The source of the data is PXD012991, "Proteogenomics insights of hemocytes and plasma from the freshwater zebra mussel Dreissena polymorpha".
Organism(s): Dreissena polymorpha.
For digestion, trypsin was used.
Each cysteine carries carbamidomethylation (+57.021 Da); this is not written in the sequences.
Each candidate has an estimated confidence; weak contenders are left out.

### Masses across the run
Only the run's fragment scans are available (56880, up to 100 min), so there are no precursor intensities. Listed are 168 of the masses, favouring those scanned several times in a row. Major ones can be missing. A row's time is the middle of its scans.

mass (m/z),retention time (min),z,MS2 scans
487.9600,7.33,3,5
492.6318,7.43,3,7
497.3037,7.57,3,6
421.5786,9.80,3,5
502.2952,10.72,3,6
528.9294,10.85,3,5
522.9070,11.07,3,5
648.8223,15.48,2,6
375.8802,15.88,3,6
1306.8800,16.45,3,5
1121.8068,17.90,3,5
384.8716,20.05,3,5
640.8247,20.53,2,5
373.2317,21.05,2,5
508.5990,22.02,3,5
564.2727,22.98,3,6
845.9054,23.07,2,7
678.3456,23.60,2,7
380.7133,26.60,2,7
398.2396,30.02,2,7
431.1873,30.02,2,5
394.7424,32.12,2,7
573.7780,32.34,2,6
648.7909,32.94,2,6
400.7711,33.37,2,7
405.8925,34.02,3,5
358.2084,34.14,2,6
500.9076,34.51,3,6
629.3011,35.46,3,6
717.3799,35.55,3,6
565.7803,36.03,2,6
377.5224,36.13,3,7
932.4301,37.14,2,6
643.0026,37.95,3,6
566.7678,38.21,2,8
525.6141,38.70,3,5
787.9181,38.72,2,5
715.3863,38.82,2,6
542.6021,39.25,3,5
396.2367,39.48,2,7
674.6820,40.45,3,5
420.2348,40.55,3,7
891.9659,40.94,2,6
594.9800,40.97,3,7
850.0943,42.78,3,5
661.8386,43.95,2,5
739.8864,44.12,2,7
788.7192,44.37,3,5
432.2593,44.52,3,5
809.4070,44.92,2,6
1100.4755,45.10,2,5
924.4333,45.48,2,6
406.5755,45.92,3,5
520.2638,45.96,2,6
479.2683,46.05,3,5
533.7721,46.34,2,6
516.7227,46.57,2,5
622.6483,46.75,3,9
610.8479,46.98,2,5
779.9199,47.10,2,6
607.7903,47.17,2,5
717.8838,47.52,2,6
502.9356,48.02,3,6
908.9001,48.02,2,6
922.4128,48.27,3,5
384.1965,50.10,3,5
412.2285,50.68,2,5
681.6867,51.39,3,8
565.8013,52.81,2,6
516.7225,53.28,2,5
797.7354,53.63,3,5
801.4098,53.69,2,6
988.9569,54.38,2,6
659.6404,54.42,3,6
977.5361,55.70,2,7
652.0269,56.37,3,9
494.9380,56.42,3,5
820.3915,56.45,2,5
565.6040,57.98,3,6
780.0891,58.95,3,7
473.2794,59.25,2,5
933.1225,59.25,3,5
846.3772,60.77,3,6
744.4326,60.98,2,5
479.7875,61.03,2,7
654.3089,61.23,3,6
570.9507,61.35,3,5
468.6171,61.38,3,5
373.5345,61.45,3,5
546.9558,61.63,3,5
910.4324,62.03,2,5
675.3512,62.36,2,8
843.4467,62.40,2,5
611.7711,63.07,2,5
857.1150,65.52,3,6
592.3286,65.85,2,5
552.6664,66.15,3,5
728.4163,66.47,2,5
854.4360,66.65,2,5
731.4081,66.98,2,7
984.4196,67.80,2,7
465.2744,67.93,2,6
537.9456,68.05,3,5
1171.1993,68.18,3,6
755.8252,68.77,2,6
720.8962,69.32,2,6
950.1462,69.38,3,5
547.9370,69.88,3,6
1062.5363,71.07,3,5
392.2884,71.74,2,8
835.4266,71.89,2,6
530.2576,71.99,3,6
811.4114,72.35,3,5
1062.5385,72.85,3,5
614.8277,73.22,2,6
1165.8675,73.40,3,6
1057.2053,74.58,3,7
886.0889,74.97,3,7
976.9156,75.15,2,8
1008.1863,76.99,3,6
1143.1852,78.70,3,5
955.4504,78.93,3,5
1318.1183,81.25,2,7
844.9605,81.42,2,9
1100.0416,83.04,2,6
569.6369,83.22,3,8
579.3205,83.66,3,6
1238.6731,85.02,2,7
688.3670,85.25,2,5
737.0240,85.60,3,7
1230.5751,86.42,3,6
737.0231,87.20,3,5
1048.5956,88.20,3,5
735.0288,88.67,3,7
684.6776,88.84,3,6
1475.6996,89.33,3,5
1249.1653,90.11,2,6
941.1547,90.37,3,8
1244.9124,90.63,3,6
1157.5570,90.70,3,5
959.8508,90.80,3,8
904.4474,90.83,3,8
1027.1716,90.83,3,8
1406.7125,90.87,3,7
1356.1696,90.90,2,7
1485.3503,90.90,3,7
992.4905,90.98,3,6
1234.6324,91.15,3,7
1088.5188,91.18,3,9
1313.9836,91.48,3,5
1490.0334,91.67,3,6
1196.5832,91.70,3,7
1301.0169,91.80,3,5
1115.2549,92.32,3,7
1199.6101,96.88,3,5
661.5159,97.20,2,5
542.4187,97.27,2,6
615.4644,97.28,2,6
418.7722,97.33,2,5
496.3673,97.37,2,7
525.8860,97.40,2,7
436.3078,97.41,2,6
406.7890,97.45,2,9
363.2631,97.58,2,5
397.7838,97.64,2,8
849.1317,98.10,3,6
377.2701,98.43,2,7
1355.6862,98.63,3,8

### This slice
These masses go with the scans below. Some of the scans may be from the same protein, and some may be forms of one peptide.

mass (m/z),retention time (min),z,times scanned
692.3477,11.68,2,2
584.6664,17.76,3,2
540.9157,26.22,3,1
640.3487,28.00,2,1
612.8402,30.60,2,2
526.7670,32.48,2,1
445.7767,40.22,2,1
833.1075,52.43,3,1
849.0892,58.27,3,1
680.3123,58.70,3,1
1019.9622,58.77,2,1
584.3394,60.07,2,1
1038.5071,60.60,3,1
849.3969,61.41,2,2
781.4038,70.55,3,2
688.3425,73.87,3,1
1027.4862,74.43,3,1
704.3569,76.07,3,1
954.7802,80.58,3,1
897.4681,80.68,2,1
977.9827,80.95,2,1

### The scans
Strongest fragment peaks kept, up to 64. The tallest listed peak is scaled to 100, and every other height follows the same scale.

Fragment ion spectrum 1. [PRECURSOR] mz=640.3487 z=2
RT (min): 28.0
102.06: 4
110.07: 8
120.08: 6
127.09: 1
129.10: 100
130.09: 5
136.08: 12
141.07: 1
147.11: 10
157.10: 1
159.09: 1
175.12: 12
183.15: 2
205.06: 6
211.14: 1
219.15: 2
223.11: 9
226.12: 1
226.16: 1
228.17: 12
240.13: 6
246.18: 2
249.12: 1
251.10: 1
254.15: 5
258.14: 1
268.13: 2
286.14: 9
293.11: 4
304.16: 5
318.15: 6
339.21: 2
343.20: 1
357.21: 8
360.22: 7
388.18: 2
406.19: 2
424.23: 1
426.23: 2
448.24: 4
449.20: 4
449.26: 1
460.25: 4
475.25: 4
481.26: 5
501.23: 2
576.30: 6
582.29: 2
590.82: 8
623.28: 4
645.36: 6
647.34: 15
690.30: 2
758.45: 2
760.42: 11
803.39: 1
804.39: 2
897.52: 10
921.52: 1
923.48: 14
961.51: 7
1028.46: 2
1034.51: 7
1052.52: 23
Annotation: 147.11 is y1 +K, 246.18 is y2 +V, 360.22 is y3 +N, 475.25 is y4 +D, 576.30 is y5 +T, 647.34 is y6 +A, 760.42 is y7 +L, 923.48 is y8 +Y, 1052.52 is y9 +E, 590.82 is y10^2 +K, 228.17 is b2 +VK, 357.21 is b3 +E, 1034.51 is b9, 129.10 is y1-H2O, 130.09 is y1-NH3, 343.20 is y3-NH3, 211.14 is b2-NH3, 339.21 is b3-H2O, 388.18 is int EYL-H2O, 406.19 is int EYL, 102.06 is immonium E, 136.08 is immonium Y
Proposed sequence: VKEYLATDNVK (secure)
From: glutathione transferase (DPMN_000426, A0A9D4MI44)

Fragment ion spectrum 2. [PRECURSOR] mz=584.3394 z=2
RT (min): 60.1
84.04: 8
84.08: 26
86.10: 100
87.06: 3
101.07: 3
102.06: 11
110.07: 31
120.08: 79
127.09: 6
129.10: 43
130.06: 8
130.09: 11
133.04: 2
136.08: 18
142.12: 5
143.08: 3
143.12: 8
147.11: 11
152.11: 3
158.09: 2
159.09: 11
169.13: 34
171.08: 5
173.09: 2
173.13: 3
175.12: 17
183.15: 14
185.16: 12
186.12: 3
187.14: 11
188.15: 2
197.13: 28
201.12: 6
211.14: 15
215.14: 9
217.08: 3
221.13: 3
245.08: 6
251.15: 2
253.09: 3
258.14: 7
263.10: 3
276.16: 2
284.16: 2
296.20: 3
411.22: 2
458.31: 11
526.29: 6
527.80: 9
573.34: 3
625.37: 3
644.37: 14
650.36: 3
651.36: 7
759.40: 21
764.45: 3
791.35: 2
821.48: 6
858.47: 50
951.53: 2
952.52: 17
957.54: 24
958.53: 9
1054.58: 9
Annotation: 175.12 is y1 +R, 458.31 is y4 +IVA, 573.34 is y5 +D, 644.37 is y6 +A, 759.40 is y7 +D, 858.47 is y8 +V, 957.54 is y9 +V, 1054.58 is y10 +P, 527.80 is y10^2, 211.14 is b2 +IP, 158.09 is y1-NH3, 183.15 is a2, 296.20 is int PVV, 411.22 is int PVVD, 86.10 is immonium L/I
Proposed sequence: IPVVDADIVAR (secure)
From: Dephospho-CoA kinase (DPMN_048507, A0A9D4DAZ9)

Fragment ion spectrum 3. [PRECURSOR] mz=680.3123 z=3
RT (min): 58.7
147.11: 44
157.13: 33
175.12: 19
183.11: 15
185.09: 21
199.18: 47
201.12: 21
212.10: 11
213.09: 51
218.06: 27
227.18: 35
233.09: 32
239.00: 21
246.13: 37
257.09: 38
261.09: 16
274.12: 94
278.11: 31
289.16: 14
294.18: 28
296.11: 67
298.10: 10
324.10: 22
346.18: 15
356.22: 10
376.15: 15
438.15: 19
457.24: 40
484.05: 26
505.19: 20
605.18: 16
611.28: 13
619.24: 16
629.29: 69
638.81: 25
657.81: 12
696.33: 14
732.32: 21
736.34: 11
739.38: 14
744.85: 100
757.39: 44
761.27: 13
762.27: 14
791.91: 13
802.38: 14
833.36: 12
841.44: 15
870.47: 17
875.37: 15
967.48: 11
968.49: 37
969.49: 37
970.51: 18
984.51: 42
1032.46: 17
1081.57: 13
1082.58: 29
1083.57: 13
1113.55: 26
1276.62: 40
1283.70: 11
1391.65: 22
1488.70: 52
Annotation: 147.11 is y1 +K, 294.18 is y2 +F, 457.24 is y3 +Y, 629.29 is y5 +GD, 757.39 is y6 +K, 870.47 is y7 +L, 984.51 is y8 +N, 1113.55 is y9 +E, 1276.62 is y10 +Y, 638.81 is y10^2, 1391.65 is y11 +D, 696.33 is y11^2, 1488.70 is y12 +P, 744.85 is y12^2, 274.12 is b2 +LC, 611.28 is y5-H2O, 739.38 is y6-H2O, 967.48 is y8-NH3, 736.34 is y12-NH3^2, 246.13 is a2, 185.09 is int PD-CO, 212.10 is int NP, 213.09 is int PD, 278.11 is int YN, 296.11 is int CY-CO, 324.10 is int CY, 376.15 is int PDY, 438.15 is int CYN, 505.19 is int PDYE, 619.24 is int PDYEN, 732.32 is int PDYENL
Proposed sequence: LCYNPDYENLKGDYFK (secure)
From: glutathione transferase (DPMN_000426, A0A9D4MI44)

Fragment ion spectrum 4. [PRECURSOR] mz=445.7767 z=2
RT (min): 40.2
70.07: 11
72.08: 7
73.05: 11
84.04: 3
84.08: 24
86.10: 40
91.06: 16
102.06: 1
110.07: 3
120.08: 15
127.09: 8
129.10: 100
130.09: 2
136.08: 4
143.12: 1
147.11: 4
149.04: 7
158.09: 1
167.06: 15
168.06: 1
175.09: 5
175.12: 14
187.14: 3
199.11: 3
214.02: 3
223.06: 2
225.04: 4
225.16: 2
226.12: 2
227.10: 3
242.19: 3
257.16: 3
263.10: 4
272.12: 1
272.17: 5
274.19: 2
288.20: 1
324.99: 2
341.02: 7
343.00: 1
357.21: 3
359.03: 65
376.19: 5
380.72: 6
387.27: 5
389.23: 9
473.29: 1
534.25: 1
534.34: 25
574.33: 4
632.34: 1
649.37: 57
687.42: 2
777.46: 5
Annotation: 175.12 is y1 +R, 274.19 is y2 +V, 387.27 is y3 +L, 534.34 is y4 +F, 649.37 is y5 +D, 777.46 is y6 +K, 389.23 is y6^2, 242.19 is b2 +LK, 357.21 is b3 +D, 158.09 is y1-NH3, 257.16 is y2-NH3, 632.34 is y5-NH3, 380.72 is y6-NH3^2, 225.16 is b2-NH3, 376.19 is int DFL, 72.08 is immonium V, 84.08 is immonium K-NH3, 86.10 is immonium L/I, 120.08 is immonium F
Proposed sequence: LKDFLVR (secure)
From: glutathione transferase (DPMN_000426, A0A9D4MI44)

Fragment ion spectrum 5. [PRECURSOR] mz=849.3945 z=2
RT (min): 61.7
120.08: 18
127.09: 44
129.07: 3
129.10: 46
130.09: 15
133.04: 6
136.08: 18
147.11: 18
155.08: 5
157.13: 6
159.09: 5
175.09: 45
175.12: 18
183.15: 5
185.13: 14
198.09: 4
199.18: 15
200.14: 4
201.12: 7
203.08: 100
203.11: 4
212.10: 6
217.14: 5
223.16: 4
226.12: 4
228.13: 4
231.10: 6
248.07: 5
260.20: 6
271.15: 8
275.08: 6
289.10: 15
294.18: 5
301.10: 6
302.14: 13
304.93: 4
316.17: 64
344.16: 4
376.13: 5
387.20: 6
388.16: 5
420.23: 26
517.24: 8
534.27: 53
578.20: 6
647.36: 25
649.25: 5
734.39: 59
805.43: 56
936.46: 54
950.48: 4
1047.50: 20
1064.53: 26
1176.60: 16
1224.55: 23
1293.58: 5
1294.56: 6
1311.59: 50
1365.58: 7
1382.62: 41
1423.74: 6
Annotation: 147.11 is y1 +K, 260.20 is y2 +L, 420.23 is y3 +C, 534.27 is y4 +N, 647.36 is y5 +L, 734.39 is y6 +S, 805.43 is y7 +A, 936.46 is y8 +M, 1064.53 is y9 +Q, 1224.55 is y10 +C, 1311.59 is y11 +S, 1382.62 is y12 +A, 203.08 is b2 +AM, 316.17 is b3 +I, 387.20 is b4 +A, 129.10 is y1-H2O, 130.09 is y1-NH3, 517.24 is y4-NH3, 1047.50 is y9-NH3, 1293.58 is y11-H2O, 1294.56 is y11-NH3, 1365.58 is y12-NH3, 175.09 is a2, 157.13 is int IA-CO, 185.13 is int IA, 200.14 is int LN-CO, 201.12 is int SL, 228.13 is int LN, 248.07 is int SC, 275.08 is int NC, 289.10 is int CQ, 376.13 is int SCQ, 133.04 is immonium C(cam)
Proposed sequence: AMIASCQMASLNCLK (secure)
From: Uncharacterized protein (DPMN_113168, A0A9D4KHY8)

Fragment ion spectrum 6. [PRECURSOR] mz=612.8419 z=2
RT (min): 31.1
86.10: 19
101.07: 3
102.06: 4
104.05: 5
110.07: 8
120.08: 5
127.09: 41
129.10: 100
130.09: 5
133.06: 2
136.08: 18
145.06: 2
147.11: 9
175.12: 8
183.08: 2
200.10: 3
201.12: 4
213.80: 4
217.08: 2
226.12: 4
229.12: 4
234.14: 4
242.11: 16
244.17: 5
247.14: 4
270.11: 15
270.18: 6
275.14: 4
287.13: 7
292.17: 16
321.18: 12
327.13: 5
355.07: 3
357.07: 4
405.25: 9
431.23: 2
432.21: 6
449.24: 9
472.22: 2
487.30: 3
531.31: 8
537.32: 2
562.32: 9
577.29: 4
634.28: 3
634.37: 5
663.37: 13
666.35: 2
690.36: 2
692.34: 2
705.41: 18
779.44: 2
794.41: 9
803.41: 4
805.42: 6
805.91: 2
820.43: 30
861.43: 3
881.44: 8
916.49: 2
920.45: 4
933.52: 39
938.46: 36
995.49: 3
Annotation: 147.11 is y1 +K, 244.17 is y2 +P, 487.30 is y4 +SR, 634.37 is y5 +F, 705.41 is y6 +A, 820.43 is y7 +D, 933.52 is y8 +I, 531.31 is y9^2 +K, 292.17 is b2 +YK, 405.25 is b3 +I, 129.10 is y1-H2O, 130.09 is y1-NH3, 803.41 is y7-NH3, 916.49 is y8-NH3, 275.14 is b2-NH3, 86.10 is immonium L/I, 120.08 is immonium F, 136.08 is immonium Y
Proposed sequence: YKIDAFSRPK (secure)
From: Uncharacterized protein (DPMN_113168, A0A9D4KHY8)

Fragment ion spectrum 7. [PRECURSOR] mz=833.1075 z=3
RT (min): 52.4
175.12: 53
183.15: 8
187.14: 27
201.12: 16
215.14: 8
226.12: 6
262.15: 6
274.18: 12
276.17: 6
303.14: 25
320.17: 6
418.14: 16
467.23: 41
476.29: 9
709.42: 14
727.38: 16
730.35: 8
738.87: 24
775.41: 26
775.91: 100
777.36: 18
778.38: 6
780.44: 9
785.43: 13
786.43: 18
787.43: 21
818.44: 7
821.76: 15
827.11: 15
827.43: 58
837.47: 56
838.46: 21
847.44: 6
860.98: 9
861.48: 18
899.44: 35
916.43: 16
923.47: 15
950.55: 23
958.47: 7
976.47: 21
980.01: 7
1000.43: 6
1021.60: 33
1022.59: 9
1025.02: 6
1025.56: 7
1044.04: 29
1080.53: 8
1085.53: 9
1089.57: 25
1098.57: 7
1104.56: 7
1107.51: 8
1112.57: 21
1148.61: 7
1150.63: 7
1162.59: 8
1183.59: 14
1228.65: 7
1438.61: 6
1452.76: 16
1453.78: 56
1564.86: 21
Annotation: 175.12 is y1 +R, 274.18 is y2 +V, 709.42 is y6, 780.44 is y7 +A, 837.47 is y8 +G, 950.55 is y9 +L, 1021.60 is y10 +A, 1150.63 is y11 +E, 1564.86 is y15, 860.98 is y16^2 +R, 1089.57 is y20^2, 320.17 is b2 +YR, 777.36 is b6, 467.23 is b7^2 +R, 738.87 is b12^2, 923.47 is b17^2, 980.01 is b18^2 +L, 1044.04 is b19^2 +Q, 1112.57 is b20^2 +H, 303.14 is b2-NH3, 916.43 is b7-NH3, 1183.59 is b10-NH3, 730.35 is b12-NH3^2, 827.11 is p-H2O^3, 827.43 is p-NH3^3
Proposed sequence: YREAQERPVAFEALGAGLQHVR (secure)
From: Uncharacterized protein (DPMN_113168, A0A9D4KHY8)
Probably co-isolated: DLDDTMEQNETLSR (2+), giving 262.15 is y2, 476.29 is y4, 976.47 is y8, 1107.51 is y9, 1438.61 is y12

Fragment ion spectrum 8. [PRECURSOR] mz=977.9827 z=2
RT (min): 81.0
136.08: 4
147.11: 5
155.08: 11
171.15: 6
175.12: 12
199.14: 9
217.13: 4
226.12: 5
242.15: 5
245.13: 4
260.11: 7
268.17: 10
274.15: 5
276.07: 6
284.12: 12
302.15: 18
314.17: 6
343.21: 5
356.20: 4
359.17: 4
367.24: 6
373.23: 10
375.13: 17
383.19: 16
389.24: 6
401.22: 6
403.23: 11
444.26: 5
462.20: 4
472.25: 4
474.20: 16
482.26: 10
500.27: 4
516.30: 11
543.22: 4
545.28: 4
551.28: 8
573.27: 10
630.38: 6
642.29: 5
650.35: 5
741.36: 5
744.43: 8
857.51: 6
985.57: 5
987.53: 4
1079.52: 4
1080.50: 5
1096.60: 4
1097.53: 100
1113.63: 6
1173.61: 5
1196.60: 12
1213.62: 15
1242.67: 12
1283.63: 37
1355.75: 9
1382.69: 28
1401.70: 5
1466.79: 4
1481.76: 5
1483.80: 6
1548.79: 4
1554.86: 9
Annotation: 175.12 is y1 +R, 403.23 is y3 +VE, 1097.53 is y9, 1196.60 is y10 +V, 1283.63 is y11 +S, 1382.69 is y12 +V, 1481.76 is y13 +V, 199.14 is b2 +VV, 314.17 is b3 +D, 474.20 is b4 +C, 573.27 is b5 +V, 1079.52 is y9-H2O, 1080.50 is y9-NH3, 741.36 is b7-H2O, 171.15 is a2, 545.28 is a5, 260.11 is int CV, 276.07 is int DC, 359.17 is int CVV, 375.13 is int VDC
Proposed sequence: VVDCVVSVPSFFTDVER (secure)
From: Uncharacterized protein (DPMN_113168, A0A9D4KHY8)

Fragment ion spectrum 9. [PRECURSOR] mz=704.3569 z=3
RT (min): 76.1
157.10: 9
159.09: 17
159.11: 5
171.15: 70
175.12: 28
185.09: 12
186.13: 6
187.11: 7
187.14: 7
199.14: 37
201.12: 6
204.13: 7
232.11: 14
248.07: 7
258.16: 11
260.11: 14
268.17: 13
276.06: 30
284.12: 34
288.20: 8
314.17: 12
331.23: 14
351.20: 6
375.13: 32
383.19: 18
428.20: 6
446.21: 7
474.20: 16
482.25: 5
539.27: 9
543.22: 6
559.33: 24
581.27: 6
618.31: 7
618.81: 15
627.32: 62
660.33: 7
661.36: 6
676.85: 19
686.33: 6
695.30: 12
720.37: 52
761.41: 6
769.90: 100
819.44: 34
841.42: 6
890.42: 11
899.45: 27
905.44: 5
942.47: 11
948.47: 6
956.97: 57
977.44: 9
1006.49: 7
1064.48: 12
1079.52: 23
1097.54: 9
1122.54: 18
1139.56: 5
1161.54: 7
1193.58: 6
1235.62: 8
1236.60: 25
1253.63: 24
Relative to scan 8, the neutral mass is about 156.10 Da heavier. Recurring here: scan 8's b2, b3, b4 and y1. Moved by the same mass: scan 8's y3 to 559.33 (y4 here), y9 to 1253.63 (y10 here).
Annotation: 175.12 is y1 +R, 559.33 is y4 +VER, 1253.63 is y10, 627.32 is y10^2, 676.85 is y11^2 +V, 720.37 is y12^2 +S, 769.90 is y13^2 +V, 819.44 is y14^2 +V, 899.45 is y15^2 +C, 956.97 is y16^2 +D, 1006.49 is y17^2 +V, 199.14 is b2 +VV, 314.17 is b3 +D, 474.20 is b4 +C, 905.44 is y7-NH3, 1235.62 is y10-H2O, 1236.60 is y10-NH3, 618.31 is y10-H2O^2, 618.81 is y10-NH3^2, 171.15 is a2, 446.21 is a4, 157.10 is int PS-CO, 159.11 is int VS-CO, 185.09 is int PS, 187.11 is int VS, 232.11 is int CV-CO, 248.07 is int DC-CO, 260.11 is int CV, 276.06 is int DC, 375.13 is int VDC, 695.30 is int PSFFTD
Proposed sequence: VVDCVVSVPSFFTDVERR (secure)
From: Uncharacterized protein (DPMN_113168, A0A9D4KHY8)

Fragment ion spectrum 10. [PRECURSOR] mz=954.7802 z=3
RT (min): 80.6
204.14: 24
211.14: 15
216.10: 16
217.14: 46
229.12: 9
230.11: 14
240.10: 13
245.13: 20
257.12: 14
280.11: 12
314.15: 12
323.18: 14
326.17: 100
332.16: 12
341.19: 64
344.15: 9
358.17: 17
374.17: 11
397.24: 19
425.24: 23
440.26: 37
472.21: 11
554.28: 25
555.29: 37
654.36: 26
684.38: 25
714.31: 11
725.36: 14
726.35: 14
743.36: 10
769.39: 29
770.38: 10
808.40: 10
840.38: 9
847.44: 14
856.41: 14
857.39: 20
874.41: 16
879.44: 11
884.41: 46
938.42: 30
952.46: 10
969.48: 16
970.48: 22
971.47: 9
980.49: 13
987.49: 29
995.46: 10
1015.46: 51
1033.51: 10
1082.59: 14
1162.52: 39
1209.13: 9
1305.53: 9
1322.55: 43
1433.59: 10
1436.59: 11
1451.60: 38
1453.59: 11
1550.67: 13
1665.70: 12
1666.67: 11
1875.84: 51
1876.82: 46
Annotation: 204.14 is y2 +GK, 341.19 is y3 +H, 440.26 is y4 +V, 555.29 is y5 +D, 654.36 is y6 +V, 769.39 is y7 +D, 884.41 is y8 +D, 1015.46 is y9 +M, 1162.52 is y10 +F, 1322.55 is y11 +C, 1451.60 is y12 +E, 1550.67 is y13 +V, 1665.70 is y14 +D, 1875.84 is y16 +PL, 938.42 is y16^2, 245.13 is b2 +LM, 332.16 is b3 +S, 874.41 is b8, 987.49 is b9 +I, 323.18 is y3-H2O, 1305.53 is y11-NH3, 1433.59 is y12-H2O, 314.15 is b3-H2O, 856.41 is b8-H2O, 857.39 is b8-NH3, 969.48 is b9-H2O, 970.48 is b9-NH3, 217.14 is a2, 211.14 is int IP, 216.10 is int NT, 229.12 is int LD, 230.11 is int TQ, 257.12 is int QQ, 326.17 is int PLD, 358.17 is int TQQ, 374.17 is int SANT, 425.24 is int PLDV, 472.21 is int NTQQ, 554.28 is int PLDVE, 714.31 is int PLDVEC
Proposed sequence: LMSANTQQIPLDVECFMDDVDVHGK (secure)
From: Uncharacterized protein (DPMN_113168, A0A9D4KHY8)

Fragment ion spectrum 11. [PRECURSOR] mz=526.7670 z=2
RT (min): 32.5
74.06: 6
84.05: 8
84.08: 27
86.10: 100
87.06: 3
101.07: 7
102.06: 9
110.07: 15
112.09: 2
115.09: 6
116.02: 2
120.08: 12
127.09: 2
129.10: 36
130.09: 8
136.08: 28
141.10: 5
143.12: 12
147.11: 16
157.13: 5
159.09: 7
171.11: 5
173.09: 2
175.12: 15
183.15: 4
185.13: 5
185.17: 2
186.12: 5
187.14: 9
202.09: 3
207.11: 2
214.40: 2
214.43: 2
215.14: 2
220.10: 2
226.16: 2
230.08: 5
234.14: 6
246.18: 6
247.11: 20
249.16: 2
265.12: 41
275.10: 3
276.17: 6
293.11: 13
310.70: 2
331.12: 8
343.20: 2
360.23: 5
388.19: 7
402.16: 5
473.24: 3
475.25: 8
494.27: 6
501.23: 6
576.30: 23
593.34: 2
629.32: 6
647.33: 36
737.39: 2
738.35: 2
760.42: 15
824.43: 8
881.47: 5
Relative to scan 1, the neutral mass is about 227.16 Da lighter. Shared peaks include that scan's y1, y2, y3, y4, y5, y6 and y7.
Annotation: 147.11 is y1 +K, 246.18 is y2 +V, 360.23 is y3 +N, 475.25 is y4 +D, 576.30 is y5 +T, 647.33 is y6 +A, 760.42 is y7 +L, 293.11 is b2 +EY, 129.10 is y1-H2O, 130.09 is y1-NH3, 343.20 is y3-NH3, 629.32 is y6-H2O, 275.10 is b2-H2O, 388.19 is b3-H2O, 102.06 is a1, 265.12 is a2, 157.13 is int LA-CO, 173.09 is int AT, 185.13 is int LA, 230.08 is int DN, 331.12 is int TDN, 402.16 is int ATDN, 74.06 is immonium T, 84.05 is immonium E-H2O, 84.08 is immonium K-NH3, 86.10 is immonium L/I, 87.06 is immonium N, 136.08 is immonium Y
Proposed sequence: EYLATDNVK (secure)
From: glutathione transferase (DPMN_000426, A0A9D4MI44)
Probably co-isolated: LNSGSVGVYR (2+), giving 175.12 is y1, 494.27 is y4, 593.34 is y5, 737.39 is y7, 824.43 is y8

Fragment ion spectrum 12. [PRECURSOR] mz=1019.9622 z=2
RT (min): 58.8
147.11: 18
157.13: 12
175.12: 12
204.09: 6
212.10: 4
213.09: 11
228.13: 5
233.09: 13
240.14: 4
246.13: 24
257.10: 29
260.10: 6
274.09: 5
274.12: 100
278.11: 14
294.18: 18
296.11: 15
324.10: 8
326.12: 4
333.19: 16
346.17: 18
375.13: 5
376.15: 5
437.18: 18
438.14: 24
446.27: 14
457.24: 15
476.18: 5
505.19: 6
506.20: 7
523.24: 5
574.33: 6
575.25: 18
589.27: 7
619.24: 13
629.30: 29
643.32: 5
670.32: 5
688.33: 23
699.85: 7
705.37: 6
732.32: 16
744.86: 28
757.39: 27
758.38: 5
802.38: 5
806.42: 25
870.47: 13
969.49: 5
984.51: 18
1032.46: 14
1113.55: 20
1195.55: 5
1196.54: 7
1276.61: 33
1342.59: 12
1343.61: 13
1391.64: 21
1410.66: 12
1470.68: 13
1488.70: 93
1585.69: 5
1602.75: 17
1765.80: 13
Same neutral mass as scan 3, at another charge and at about the same time. Shared peaks include scan 3's y6, y7, y8, y9, y10, y11, y12 and y12^2.
Annotation: 147.11 is y1 +K, 294.18 is y2 +F, 457.24 is y3 +Y, 629.30 is y5 +GD, 757.39 is y6 +K, 870.47 is y7 +L, 984.51 is y8 +N, 1113.55 is y9 +E, 1276.61 is y10 +Y, 1391.64 is y11 +D, 1488.70 is y12 +P, 744.86 is y12^2, 1602.75 is y13 +N, 1765.80 is y14 +Y, 274.12 is b2 +LC, 437.18 is b3 +Y, 1410.66 is b11, 1470.68 is y12-H2O, 1585.69 is y13-NH3, 246.13 is a2, 212.10 is int NP, 213.09 is int PD, 228.13 is int NL, 278.11 is int YN, 296.11 is int CY-CO, 324.10 is int CY, 376.15 is int PDY, 438.14 is int CYN, 505.19 is int PDYE, 619.24 is int PDYEN, 732.32 is int PDYENL
Proposed sequence: LCYNPDYENLKGDYFK (secure)
From: glutathione transferase (DPMN_000426, A0A9D4MI44)

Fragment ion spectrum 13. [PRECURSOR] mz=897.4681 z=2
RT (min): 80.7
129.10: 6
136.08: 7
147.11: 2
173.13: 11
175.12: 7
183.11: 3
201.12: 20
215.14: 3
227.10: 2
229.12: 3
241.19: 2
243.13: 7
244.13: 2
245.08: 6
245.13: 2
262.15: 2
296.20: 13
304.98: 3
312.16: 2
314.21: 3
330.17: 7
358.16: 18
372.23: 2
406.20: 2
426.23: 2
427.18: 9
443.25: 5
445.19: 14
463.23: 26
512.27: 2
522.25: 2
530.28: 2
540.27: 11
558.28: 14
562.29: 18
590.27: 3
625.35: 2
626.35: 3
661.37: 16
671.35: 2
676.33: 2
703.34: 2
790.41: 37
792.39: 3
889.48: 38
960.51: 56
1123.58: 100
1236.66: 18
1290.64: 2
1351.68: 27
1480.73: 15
Annotation: 175.12 is y1 +R, 262.15 is y2 +S, 406.20 is y4 +GS, 463.23 is y5 +G, 562.29 is y6 +V, 661.37 is y7 +V, 790.41 is y8 +E, 889.48 is y9 +V, 960.51 is y10 +A, 1123.58 is y11 +Y, 1236.66 is y12 +I, 1351.68 is y13 +D, 1480.73 is y14 +E, 201.12 is b2 +LS, 314.21 is b3 +L, 443.25 is b4 +E, 558.28 is b5 +D, 671.35 is b6 +I, 245.13 is y2-NH3, 183.11 is b2-H2O, 296.20 is b3-H2O, 540.27 is b5-H2O, 173.13 is a2, 530.28 is a5, 215.14 is int LE-CO, 229.12 is int DI, 243.13 is int LE, 245.08 is int ED, 312.16 is int SLE-H2O, 330.17 is int SLE, 358.16 is int LED, 445.19 is int SLED, 136.08 is immonium Y
Proposed sequence: LSLEDIYAVEVVGGSSR (secure)
From: Uncharacterized protein (DPMN_113168, A0A9D4KHY8)

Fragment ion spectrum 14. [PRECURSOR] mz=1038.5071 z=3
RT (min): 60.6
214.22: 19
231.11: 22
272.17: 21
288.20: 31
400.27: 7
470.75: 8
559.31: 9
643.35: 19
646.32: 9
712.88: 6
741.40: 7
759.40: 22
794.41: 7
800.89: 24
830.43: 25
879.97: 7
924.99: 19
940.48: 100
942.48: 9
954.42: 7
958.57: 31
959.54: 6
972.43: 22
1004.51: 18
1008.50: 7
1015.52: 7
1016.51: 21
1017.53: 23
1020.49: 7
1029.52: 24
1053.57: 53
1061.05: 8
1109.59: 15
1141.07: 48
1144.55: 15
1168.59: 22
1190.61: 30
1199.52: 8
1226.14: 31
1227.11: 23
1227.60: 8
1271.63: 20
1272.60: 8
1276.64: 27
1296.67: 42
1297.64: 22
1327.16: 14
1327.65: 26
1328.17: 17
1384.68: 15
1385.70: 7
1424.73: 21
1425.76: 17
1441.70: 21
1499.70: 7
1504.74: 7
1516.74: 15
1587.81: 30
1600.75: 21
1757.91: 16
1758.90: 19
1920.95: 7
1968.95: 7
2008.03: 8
Annotation: 272.17 is y2 +PR, 400.27 is y3 +K, 643.35 is y5 +NE, 940.48 is y8 +PAE, 470.75 is y8^2, 1053.57 is y9 +L, 1168.59 is y10 +D, 1296.67 is y11 +Q, 1424.73 is y12 +K, 712.88 is y12^2, 1587.81 is y13 +Y, 794.41 is y13^2, 1757.91 is y15 +GI, 1920.95 is y16 +Y, 2008.03 is y17 +S, 1004.51 is y17^2, 1061.05 is y18^2 +L, 1141.07 is y19^2 +C, 1190.61 is y20^2 +V, 1226.14 is y21^2 +A, 1276.64 is y22^2 +T, 1327.16 is y23^2 +T, 1384.68 is y24^2 +D, 1441.70 is y25^2 +N, 231.11 is b2 +VM, 1758.90 is y15+i
Proposed sequence: VMNDTTAVCLSYGIYKQDLPAENEKPR as its M+1 isotope (probable)
From: Uncharacterized protein (DPMN_113168, A0A9D4KHY8)

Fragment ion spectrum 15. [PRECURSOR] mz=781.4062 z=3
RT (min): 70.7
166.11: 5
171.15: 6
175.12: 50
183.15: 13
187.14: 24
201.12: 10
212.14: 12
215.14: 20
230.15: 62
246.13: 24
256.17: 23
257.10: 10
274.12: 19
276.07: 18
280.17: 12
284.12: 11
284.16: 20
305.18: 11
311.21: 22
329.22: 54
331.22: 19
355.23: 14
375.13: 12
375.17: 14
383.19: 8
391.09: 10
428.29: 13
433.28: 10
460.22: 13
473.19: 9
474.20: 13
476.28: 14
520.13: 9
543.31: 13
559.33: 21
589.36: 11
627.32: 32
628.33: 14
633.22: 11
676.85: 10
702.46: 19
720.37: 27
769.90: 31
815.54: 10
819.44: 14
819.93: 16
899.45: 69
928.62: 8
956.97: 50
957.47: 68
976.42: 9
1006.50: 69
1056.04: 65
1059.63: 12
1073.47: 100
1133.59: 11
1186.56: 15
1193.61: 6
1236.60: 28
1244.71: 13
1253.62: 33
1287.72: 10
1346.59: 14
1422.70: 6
Annotation: 175.12 is y1 +R, 331.22 is y2 +R, 166.11 is y2^2, 559.33 is y4 +VE, 280.17 is y4^2, 1253.62 is y10, 627.32 is y10^2, 676.85 is y11^2 +V, 720.37 is y12^2 +S, 769.90 is y13^2 +V, 819.44 is y14^2 +V, 899.45 is y15^2 +C, 956.97 is y16^2 +D, 1006.50 is y17^2 +V, 1056.04 is y18^2 +V, 230.15 is b2 +TK, 329.22 is b3 +V, 428.29 is b4 +V, 543.31 is b5 +D, 1236.60 is y10-NH3, 1422.70 is y12-NH3, 212.14 is b2-H2O, 311.21 is b3-H2O, 276.07 is int DC, 284.16 is int SVP, 474.20 is int VVDC, 957.47 is y16^2+i
Proposed sequence: TKVVDCVVSVPSFFTDVERR as its M+2 isotope (secure)
From: Uncharacterized protein (DPMN_113168, A0A9D4KHY8)

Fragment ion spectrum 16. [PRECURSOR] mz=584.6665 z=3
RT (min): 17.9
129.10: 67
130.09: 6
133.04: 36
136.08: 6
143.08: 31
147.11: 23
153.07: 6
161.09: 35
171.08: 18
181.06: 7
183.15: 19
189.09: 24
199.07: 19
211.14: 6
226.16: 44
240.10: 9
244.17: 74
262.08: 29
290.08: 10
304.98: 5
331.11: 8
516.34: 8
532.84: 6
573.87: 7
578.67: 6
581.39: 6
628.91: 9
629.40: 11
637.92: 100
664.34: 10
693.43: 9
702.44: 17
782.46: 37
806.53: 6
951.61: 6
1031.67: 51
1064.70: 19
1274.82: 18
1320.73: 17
Annotation: 147.11 is y1 +K, 244.17 is y2 +P, 951.61 is y8, 1064.70 is y9 +I, 1274.82 is y11 +PI, 637.92 is y11^2, 702.44 is y12^2 +E, 782.46 is y13^2 +C, 189.09 is b2 +ST, 129.10 is y1-H2O, 130.09 is y1-NH3, 226.16 is y2-H2O, 628.91 is y11-H2O^2, 629.40 is y11-NH3^2, 693.43 is y12-H2O^2, 171.08 is b2-H2O, 331.11 is b3-H2O, 161.09 is a2, 183.15 is int PI-CO, 211.14 is int PI, 262.08 is int TC, 290.08 is int CE, 133.04 is immonium C(cam)
Proposed sequence: STCEPIITRPKPKPK (secure)
From: Uncharacterized protein (DPMN_113168, A0A9D4KHY8)

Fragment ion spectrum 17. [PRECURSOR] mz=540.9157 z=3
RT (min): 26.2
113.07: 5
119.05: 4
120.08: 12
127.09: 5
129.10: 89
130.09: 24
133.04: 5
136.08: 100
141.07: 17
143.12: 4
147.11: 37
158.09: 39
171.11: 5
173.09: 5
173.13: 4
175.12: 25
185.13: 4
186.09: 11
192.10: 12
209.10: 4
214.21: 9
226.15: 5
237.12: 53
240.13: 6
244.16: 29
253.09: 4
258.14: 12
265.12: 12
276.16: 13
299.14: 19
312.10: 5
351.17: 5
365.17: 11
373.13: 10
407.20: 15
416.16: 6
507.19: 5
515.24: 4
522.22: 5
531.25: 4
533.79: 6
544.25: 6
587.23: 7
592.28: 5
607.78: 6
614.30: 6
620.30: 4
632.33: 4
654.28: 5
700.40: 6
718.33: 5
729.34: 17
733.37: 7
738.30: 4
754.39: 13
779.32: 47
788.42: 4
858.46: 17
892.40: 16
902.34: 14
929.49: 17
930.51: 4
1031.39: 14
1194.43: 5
Annotation: 147.11 is y1 +K, 276.16 is y2 +E, 407.20 is y3 +M, 522.22 is y4 +D, 779.32 is y7 +GAE, 892.40 is y8 +L, 515.24 is y9^2 +H, 654.28 is y11^2 +YD, 718.33 is y12^2 +K, 186.09 is b2 +NA, 592.28 is b5 +KYD, 729.34 is b6 +H, 365.17 is b6^2, 607.78 is b11^2, 129.10 is y1-H2O, 130.09 is y1-NH3, 258.14 is y2-H2O, 158.09 is a2, 143.12 is int LG-CO, 171.11 is int LG, 253.09 is int DH, 373.13 is int GAED, 416.16 is int YDH, 544.25 is int KYDH, 136.08 is immonium Y
Proposed sequence: NAKYDHLGAEDMEK (secure)
From: Uncharacterized protein (DPMN_113168, A0A9D4KHY8)

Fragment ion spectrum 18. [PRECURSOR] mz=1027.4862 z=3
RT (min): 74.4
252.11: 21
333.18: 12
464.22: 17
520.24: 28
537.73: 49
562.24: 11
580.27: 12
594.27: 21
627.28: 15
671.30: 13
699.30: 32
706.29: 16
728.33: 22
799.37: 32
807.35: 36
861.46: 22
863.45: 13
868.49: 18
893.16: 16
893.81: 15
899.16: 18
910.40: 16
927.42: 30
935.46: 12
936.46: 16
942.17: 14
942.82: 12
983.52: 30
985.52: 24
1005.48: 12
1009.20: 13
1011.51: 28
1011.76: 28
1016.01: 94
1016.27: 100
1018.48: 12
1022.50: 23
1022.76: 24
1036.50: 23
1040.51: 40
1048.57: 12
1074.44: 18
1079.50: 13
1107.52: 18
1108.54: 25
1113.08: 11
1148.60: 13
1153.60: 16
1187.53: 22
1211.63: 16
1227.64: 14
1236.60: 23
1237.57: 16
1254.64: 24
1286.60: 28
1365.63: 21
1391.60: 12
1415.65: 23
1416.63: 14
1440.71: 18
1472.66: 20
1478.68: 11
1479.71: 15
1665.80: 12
Annotation: 333.18 is y3 +GEK, 464.22 is y4 +M, 627.28 is y5 +Y, 728.33 is y6 +T, 799.37 is y7 +A, 927.42 is y8 +Q, 1040.51 is y9 +I, 1153.60 is y10 +L, 1254.64 is y11 +T, 1440.71 is y13 +GE, 252.11 is b2 +NH, 562.24 is b4 +YF, 699.30 is b5 +H, 1074.44 is b8 +PYD, 537.73 is b8^2, 1187.53 is b9 +I, 594.27 is b9^2, 1286.60 is b10 +V, 1415.65 is b11 +E, 1472.66 is b12 +G, 910.40 is y8-NH3, 1022.50 is y9-H2O, 1365.63 is b24-H2O^2, 671.30 is a5
Proposed sequence: NHYFHPYDIVEGPAGETLIQATYMGEK (secure)
From: Uncharacterized protein (DPMN_113168, A0A9D4KHY8)

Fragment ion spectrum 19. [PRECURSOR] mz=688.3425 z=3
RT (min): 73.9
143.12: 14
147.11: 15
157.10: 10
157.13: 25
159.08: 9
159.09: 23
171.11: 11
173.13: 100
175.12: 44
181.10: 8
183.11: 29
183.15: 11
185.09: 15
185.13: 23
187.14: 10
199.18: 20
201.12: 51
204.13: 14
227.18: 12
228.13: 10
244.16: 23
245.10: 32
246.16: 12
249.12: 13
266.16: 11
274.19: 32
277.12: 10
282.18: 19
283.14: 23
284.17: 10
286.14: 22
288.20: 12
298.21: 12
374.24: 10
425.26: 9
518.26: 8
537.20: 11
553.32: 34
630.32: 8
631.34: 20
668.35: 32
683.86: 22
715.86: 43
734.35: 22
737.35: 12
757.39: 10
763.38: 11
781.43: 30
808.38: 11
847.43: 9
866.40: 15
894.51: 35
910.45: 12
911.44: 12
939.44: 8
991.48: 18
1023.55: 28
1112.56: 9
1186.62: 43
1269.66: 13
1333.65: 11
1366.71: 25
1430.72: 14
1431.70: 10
Annotation: 175.12 is y1 +R, 288.20 is y2 +I, 425.26 is y3 +H, 553.32 is y4 +Q, 668.35 is y5 +D, 781.43 is y6 +L, 894.51 is y7 +L, 1023.55 is y8 +E, 1186.62 is y9 +Y, 1333.65 is y10 +M[Oxidation], 1430.72 is y11 +P, 715.86 is y11^2, 201.12 is b2 +VT, 1269.66 is y10-CH4SO, 1366.71 is y11-CH4SO, 683.86 is y11-CH4SO^2, 183.11 is b2-H2O, 282.18 is b3-H2O, 173.13 is a2, 143.12 is int VA-CO, 171.11 is int VA, 199.18 is int LL-CO, 227.18 is int LL, 245.10 is int PM[Oxidation], 286.14 is int VAD, 537.20 is int PM[Oxidation]YE
Proposed sequence: VTVADFPM[Oxidation]YELLDQHIR (probable)
From: glutathione transferase (DPMN_000426, A0A9D4MI44)

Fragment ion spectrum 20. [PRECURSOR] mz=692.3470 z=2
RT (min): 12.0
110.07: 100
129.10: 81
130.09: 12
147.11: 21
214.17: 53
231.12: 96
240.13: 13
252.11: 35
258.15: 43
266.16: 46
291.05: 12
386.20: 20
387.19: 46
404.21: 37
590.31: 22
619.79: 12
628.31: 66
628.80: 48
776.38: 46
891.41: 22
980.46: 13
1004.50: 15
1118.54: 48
Annotation: 147.11 is y1 +K, 404.21 is y3 +QE, 590.31 is y5 +SV, 776.38 is y7 +GE, 891.41 is y8 +D, 1004.50 is y9 +L, 1118.54 is y10 +N, 628.31 is y11^2 +H, 266.16 is b2 +KH, 980.46 is b9, 129.10 is y1-H2O, 130.09 is y1-NH3, 258.15 is y2-H2O, 386.20 is y3-H2O, 387.19 is y3-NH3, 619.79 is y11-NH3^2, 252.11 is int HN, 110.07 is immonium H
Proposed sequence: KHNLDGESVQEK (secure)
From: glutathione transferase (DPMN_000426, A0A9D4MI44)

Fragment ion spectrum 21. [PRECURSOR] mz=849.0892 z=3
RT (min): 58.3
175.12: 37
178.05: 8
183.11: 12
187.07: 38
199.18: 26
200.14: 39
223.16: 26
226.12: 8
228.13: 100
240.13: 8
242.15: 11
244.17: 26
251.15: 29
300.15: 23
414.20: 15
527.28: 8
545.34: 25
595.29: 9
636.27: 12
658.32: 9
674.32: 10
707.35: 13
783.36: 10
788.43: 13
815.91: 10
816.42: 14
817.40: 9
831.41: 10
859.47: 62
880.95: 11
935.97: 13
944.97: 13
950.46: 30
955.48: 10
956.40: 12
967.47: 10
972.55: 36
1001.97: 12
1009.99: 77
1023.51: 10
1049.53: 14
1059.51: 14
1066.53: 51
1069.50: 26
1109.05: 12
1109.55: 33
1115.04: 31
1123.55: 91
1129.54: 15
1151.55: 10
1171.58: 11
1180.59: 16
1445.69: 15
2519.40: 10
Annotation: 545.34 is y4, 788.43 is y6 +QD, 859.47 is y7 +A, 972.55 is y8 +I, 815.91 is y13^2, 1009.99 is y16^2 +MQE, 1066.53 is y17^2 +L, 1123.55 is y18^2 +N, 187.07 is b2 +DA, 300.15 is b3 +I, 414.20 is b4 +N, 527.28 is b5 +L, 658.32 is b6 +M, 935.97 is y15-NH3^2, 1115.04 is y18-NH3^2, 1171.58 is y19-NH3^2, 200.14 is int IN-CO, 228.13 is int IN
Proposed sequence: DAINLMQERENQMIAQDRLEK (secure)
From: Uncharacterized protein (DPMN_113168, A0A9D4KHY8)

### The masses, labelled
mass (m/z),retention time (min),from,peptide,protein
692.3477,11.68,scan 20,KHNLDGESVQEK,glutathione transferase (A0A9D4MI44)
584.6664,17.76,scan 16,STCEPIITRPKPKPK,Uncharacterized protein (A0A9D4KHY8)
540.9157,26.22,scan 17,NAKYDHLGAEDMEK,Uncharacterized protein (A0A9D4KHY8)
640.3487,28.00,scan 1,VKEYLATDNVK,glutathione transferase (A0A9D4MI44)
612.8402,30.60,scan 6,YKIDAFSRPK,Uncharacterized protein (A0A9D4KHY8)
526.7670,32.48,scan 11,EYLATDNVK,glutathione transferase (A0A9D4MI44)
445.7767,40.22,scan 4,LKDFLVR,glutathione transferase (A0A9D4MI44)
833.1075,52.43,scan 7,YREAQERPVAFEALGAGLQHVR,Uncharacterized protein (A0A9D4KHY8)
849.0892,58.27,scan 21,DAINLMQERENQMIAQDRLEK,Uncharacterized protein (A0A9D4KHY8)
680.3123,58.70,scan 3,LCYNPDYENLKGDYFK,glutathione transferase (A0A9D4MI44)
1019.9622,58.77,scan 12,LCYNPDYENLKGDYFK,glutathione transferase (A0A9D4MI44)
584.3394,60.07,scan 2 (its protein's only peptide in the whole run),IPVVDADIVAR,Dephospho-CoA kinase (A0A9D4DAZ9) (rests on one peptide)
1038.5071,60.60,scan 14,VMNDTTAVCLSYGIYKQDLPAENEKPR as its M+1 isotope,Uncharacterized protein (A0A9D4KHY8)
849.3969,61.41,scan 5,AMIASCQMASLNCLK,Uncharacterized protein (A0A9D4KHY8)
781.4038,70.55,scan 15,TKVVDCVVSVPSFFTDVERR as its M+2 isotope,Uncharacterized protein (A0A9D4KHY8)
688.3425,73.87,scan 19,VTVADFPM[Oxidation]YELLDQHIR,glutathione transferase (A0A9D4MI44)
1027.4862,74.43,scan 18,NHYFHPYDIVEGPAGETLIQATYMGEK,Uncharacterized protein (A0A9D4KHY8)
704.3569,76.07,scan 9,VVDCVVSVPSFFTDVERR,Uncharacterized protein (A0A9D4KHY8)
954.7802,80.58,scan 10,LMSANTQQIPLDVECFMDDVDVHGK,Uncharacterized protein (A0A9D4KHY8)
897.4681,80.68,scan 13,LSLEDIYAVEVVGGSSR,Uncharacterized protein (A0A9D4KHY8)
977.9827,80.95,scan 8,VVDCVVSVPSFFTDVER,Uncharacterized protein (A0A9D4KHY8)

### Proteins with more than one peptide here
- Scans 1, 3, 4, 11, 12, 19 and 20: 6 peptides of glutathione transferase (DPMN_000426, A0A9D4MI44). These scans cover residues 57-68, 88-103, 127-143, 155-161 and 168-178 of its 190 residues.
- Scans 5, 6, 7, 8, 9, 10, 13, 14, 15, 16, 17, 18 and 21: 13 peptides of Uncharacterized protein (DPMN_113168, A0A9D4KHY8). These scans cover residues 85-111, 137-198, 254-263, 278-302, 332-348, 607-627, 704-725, 735-748 and 792-806 of its 855 residues.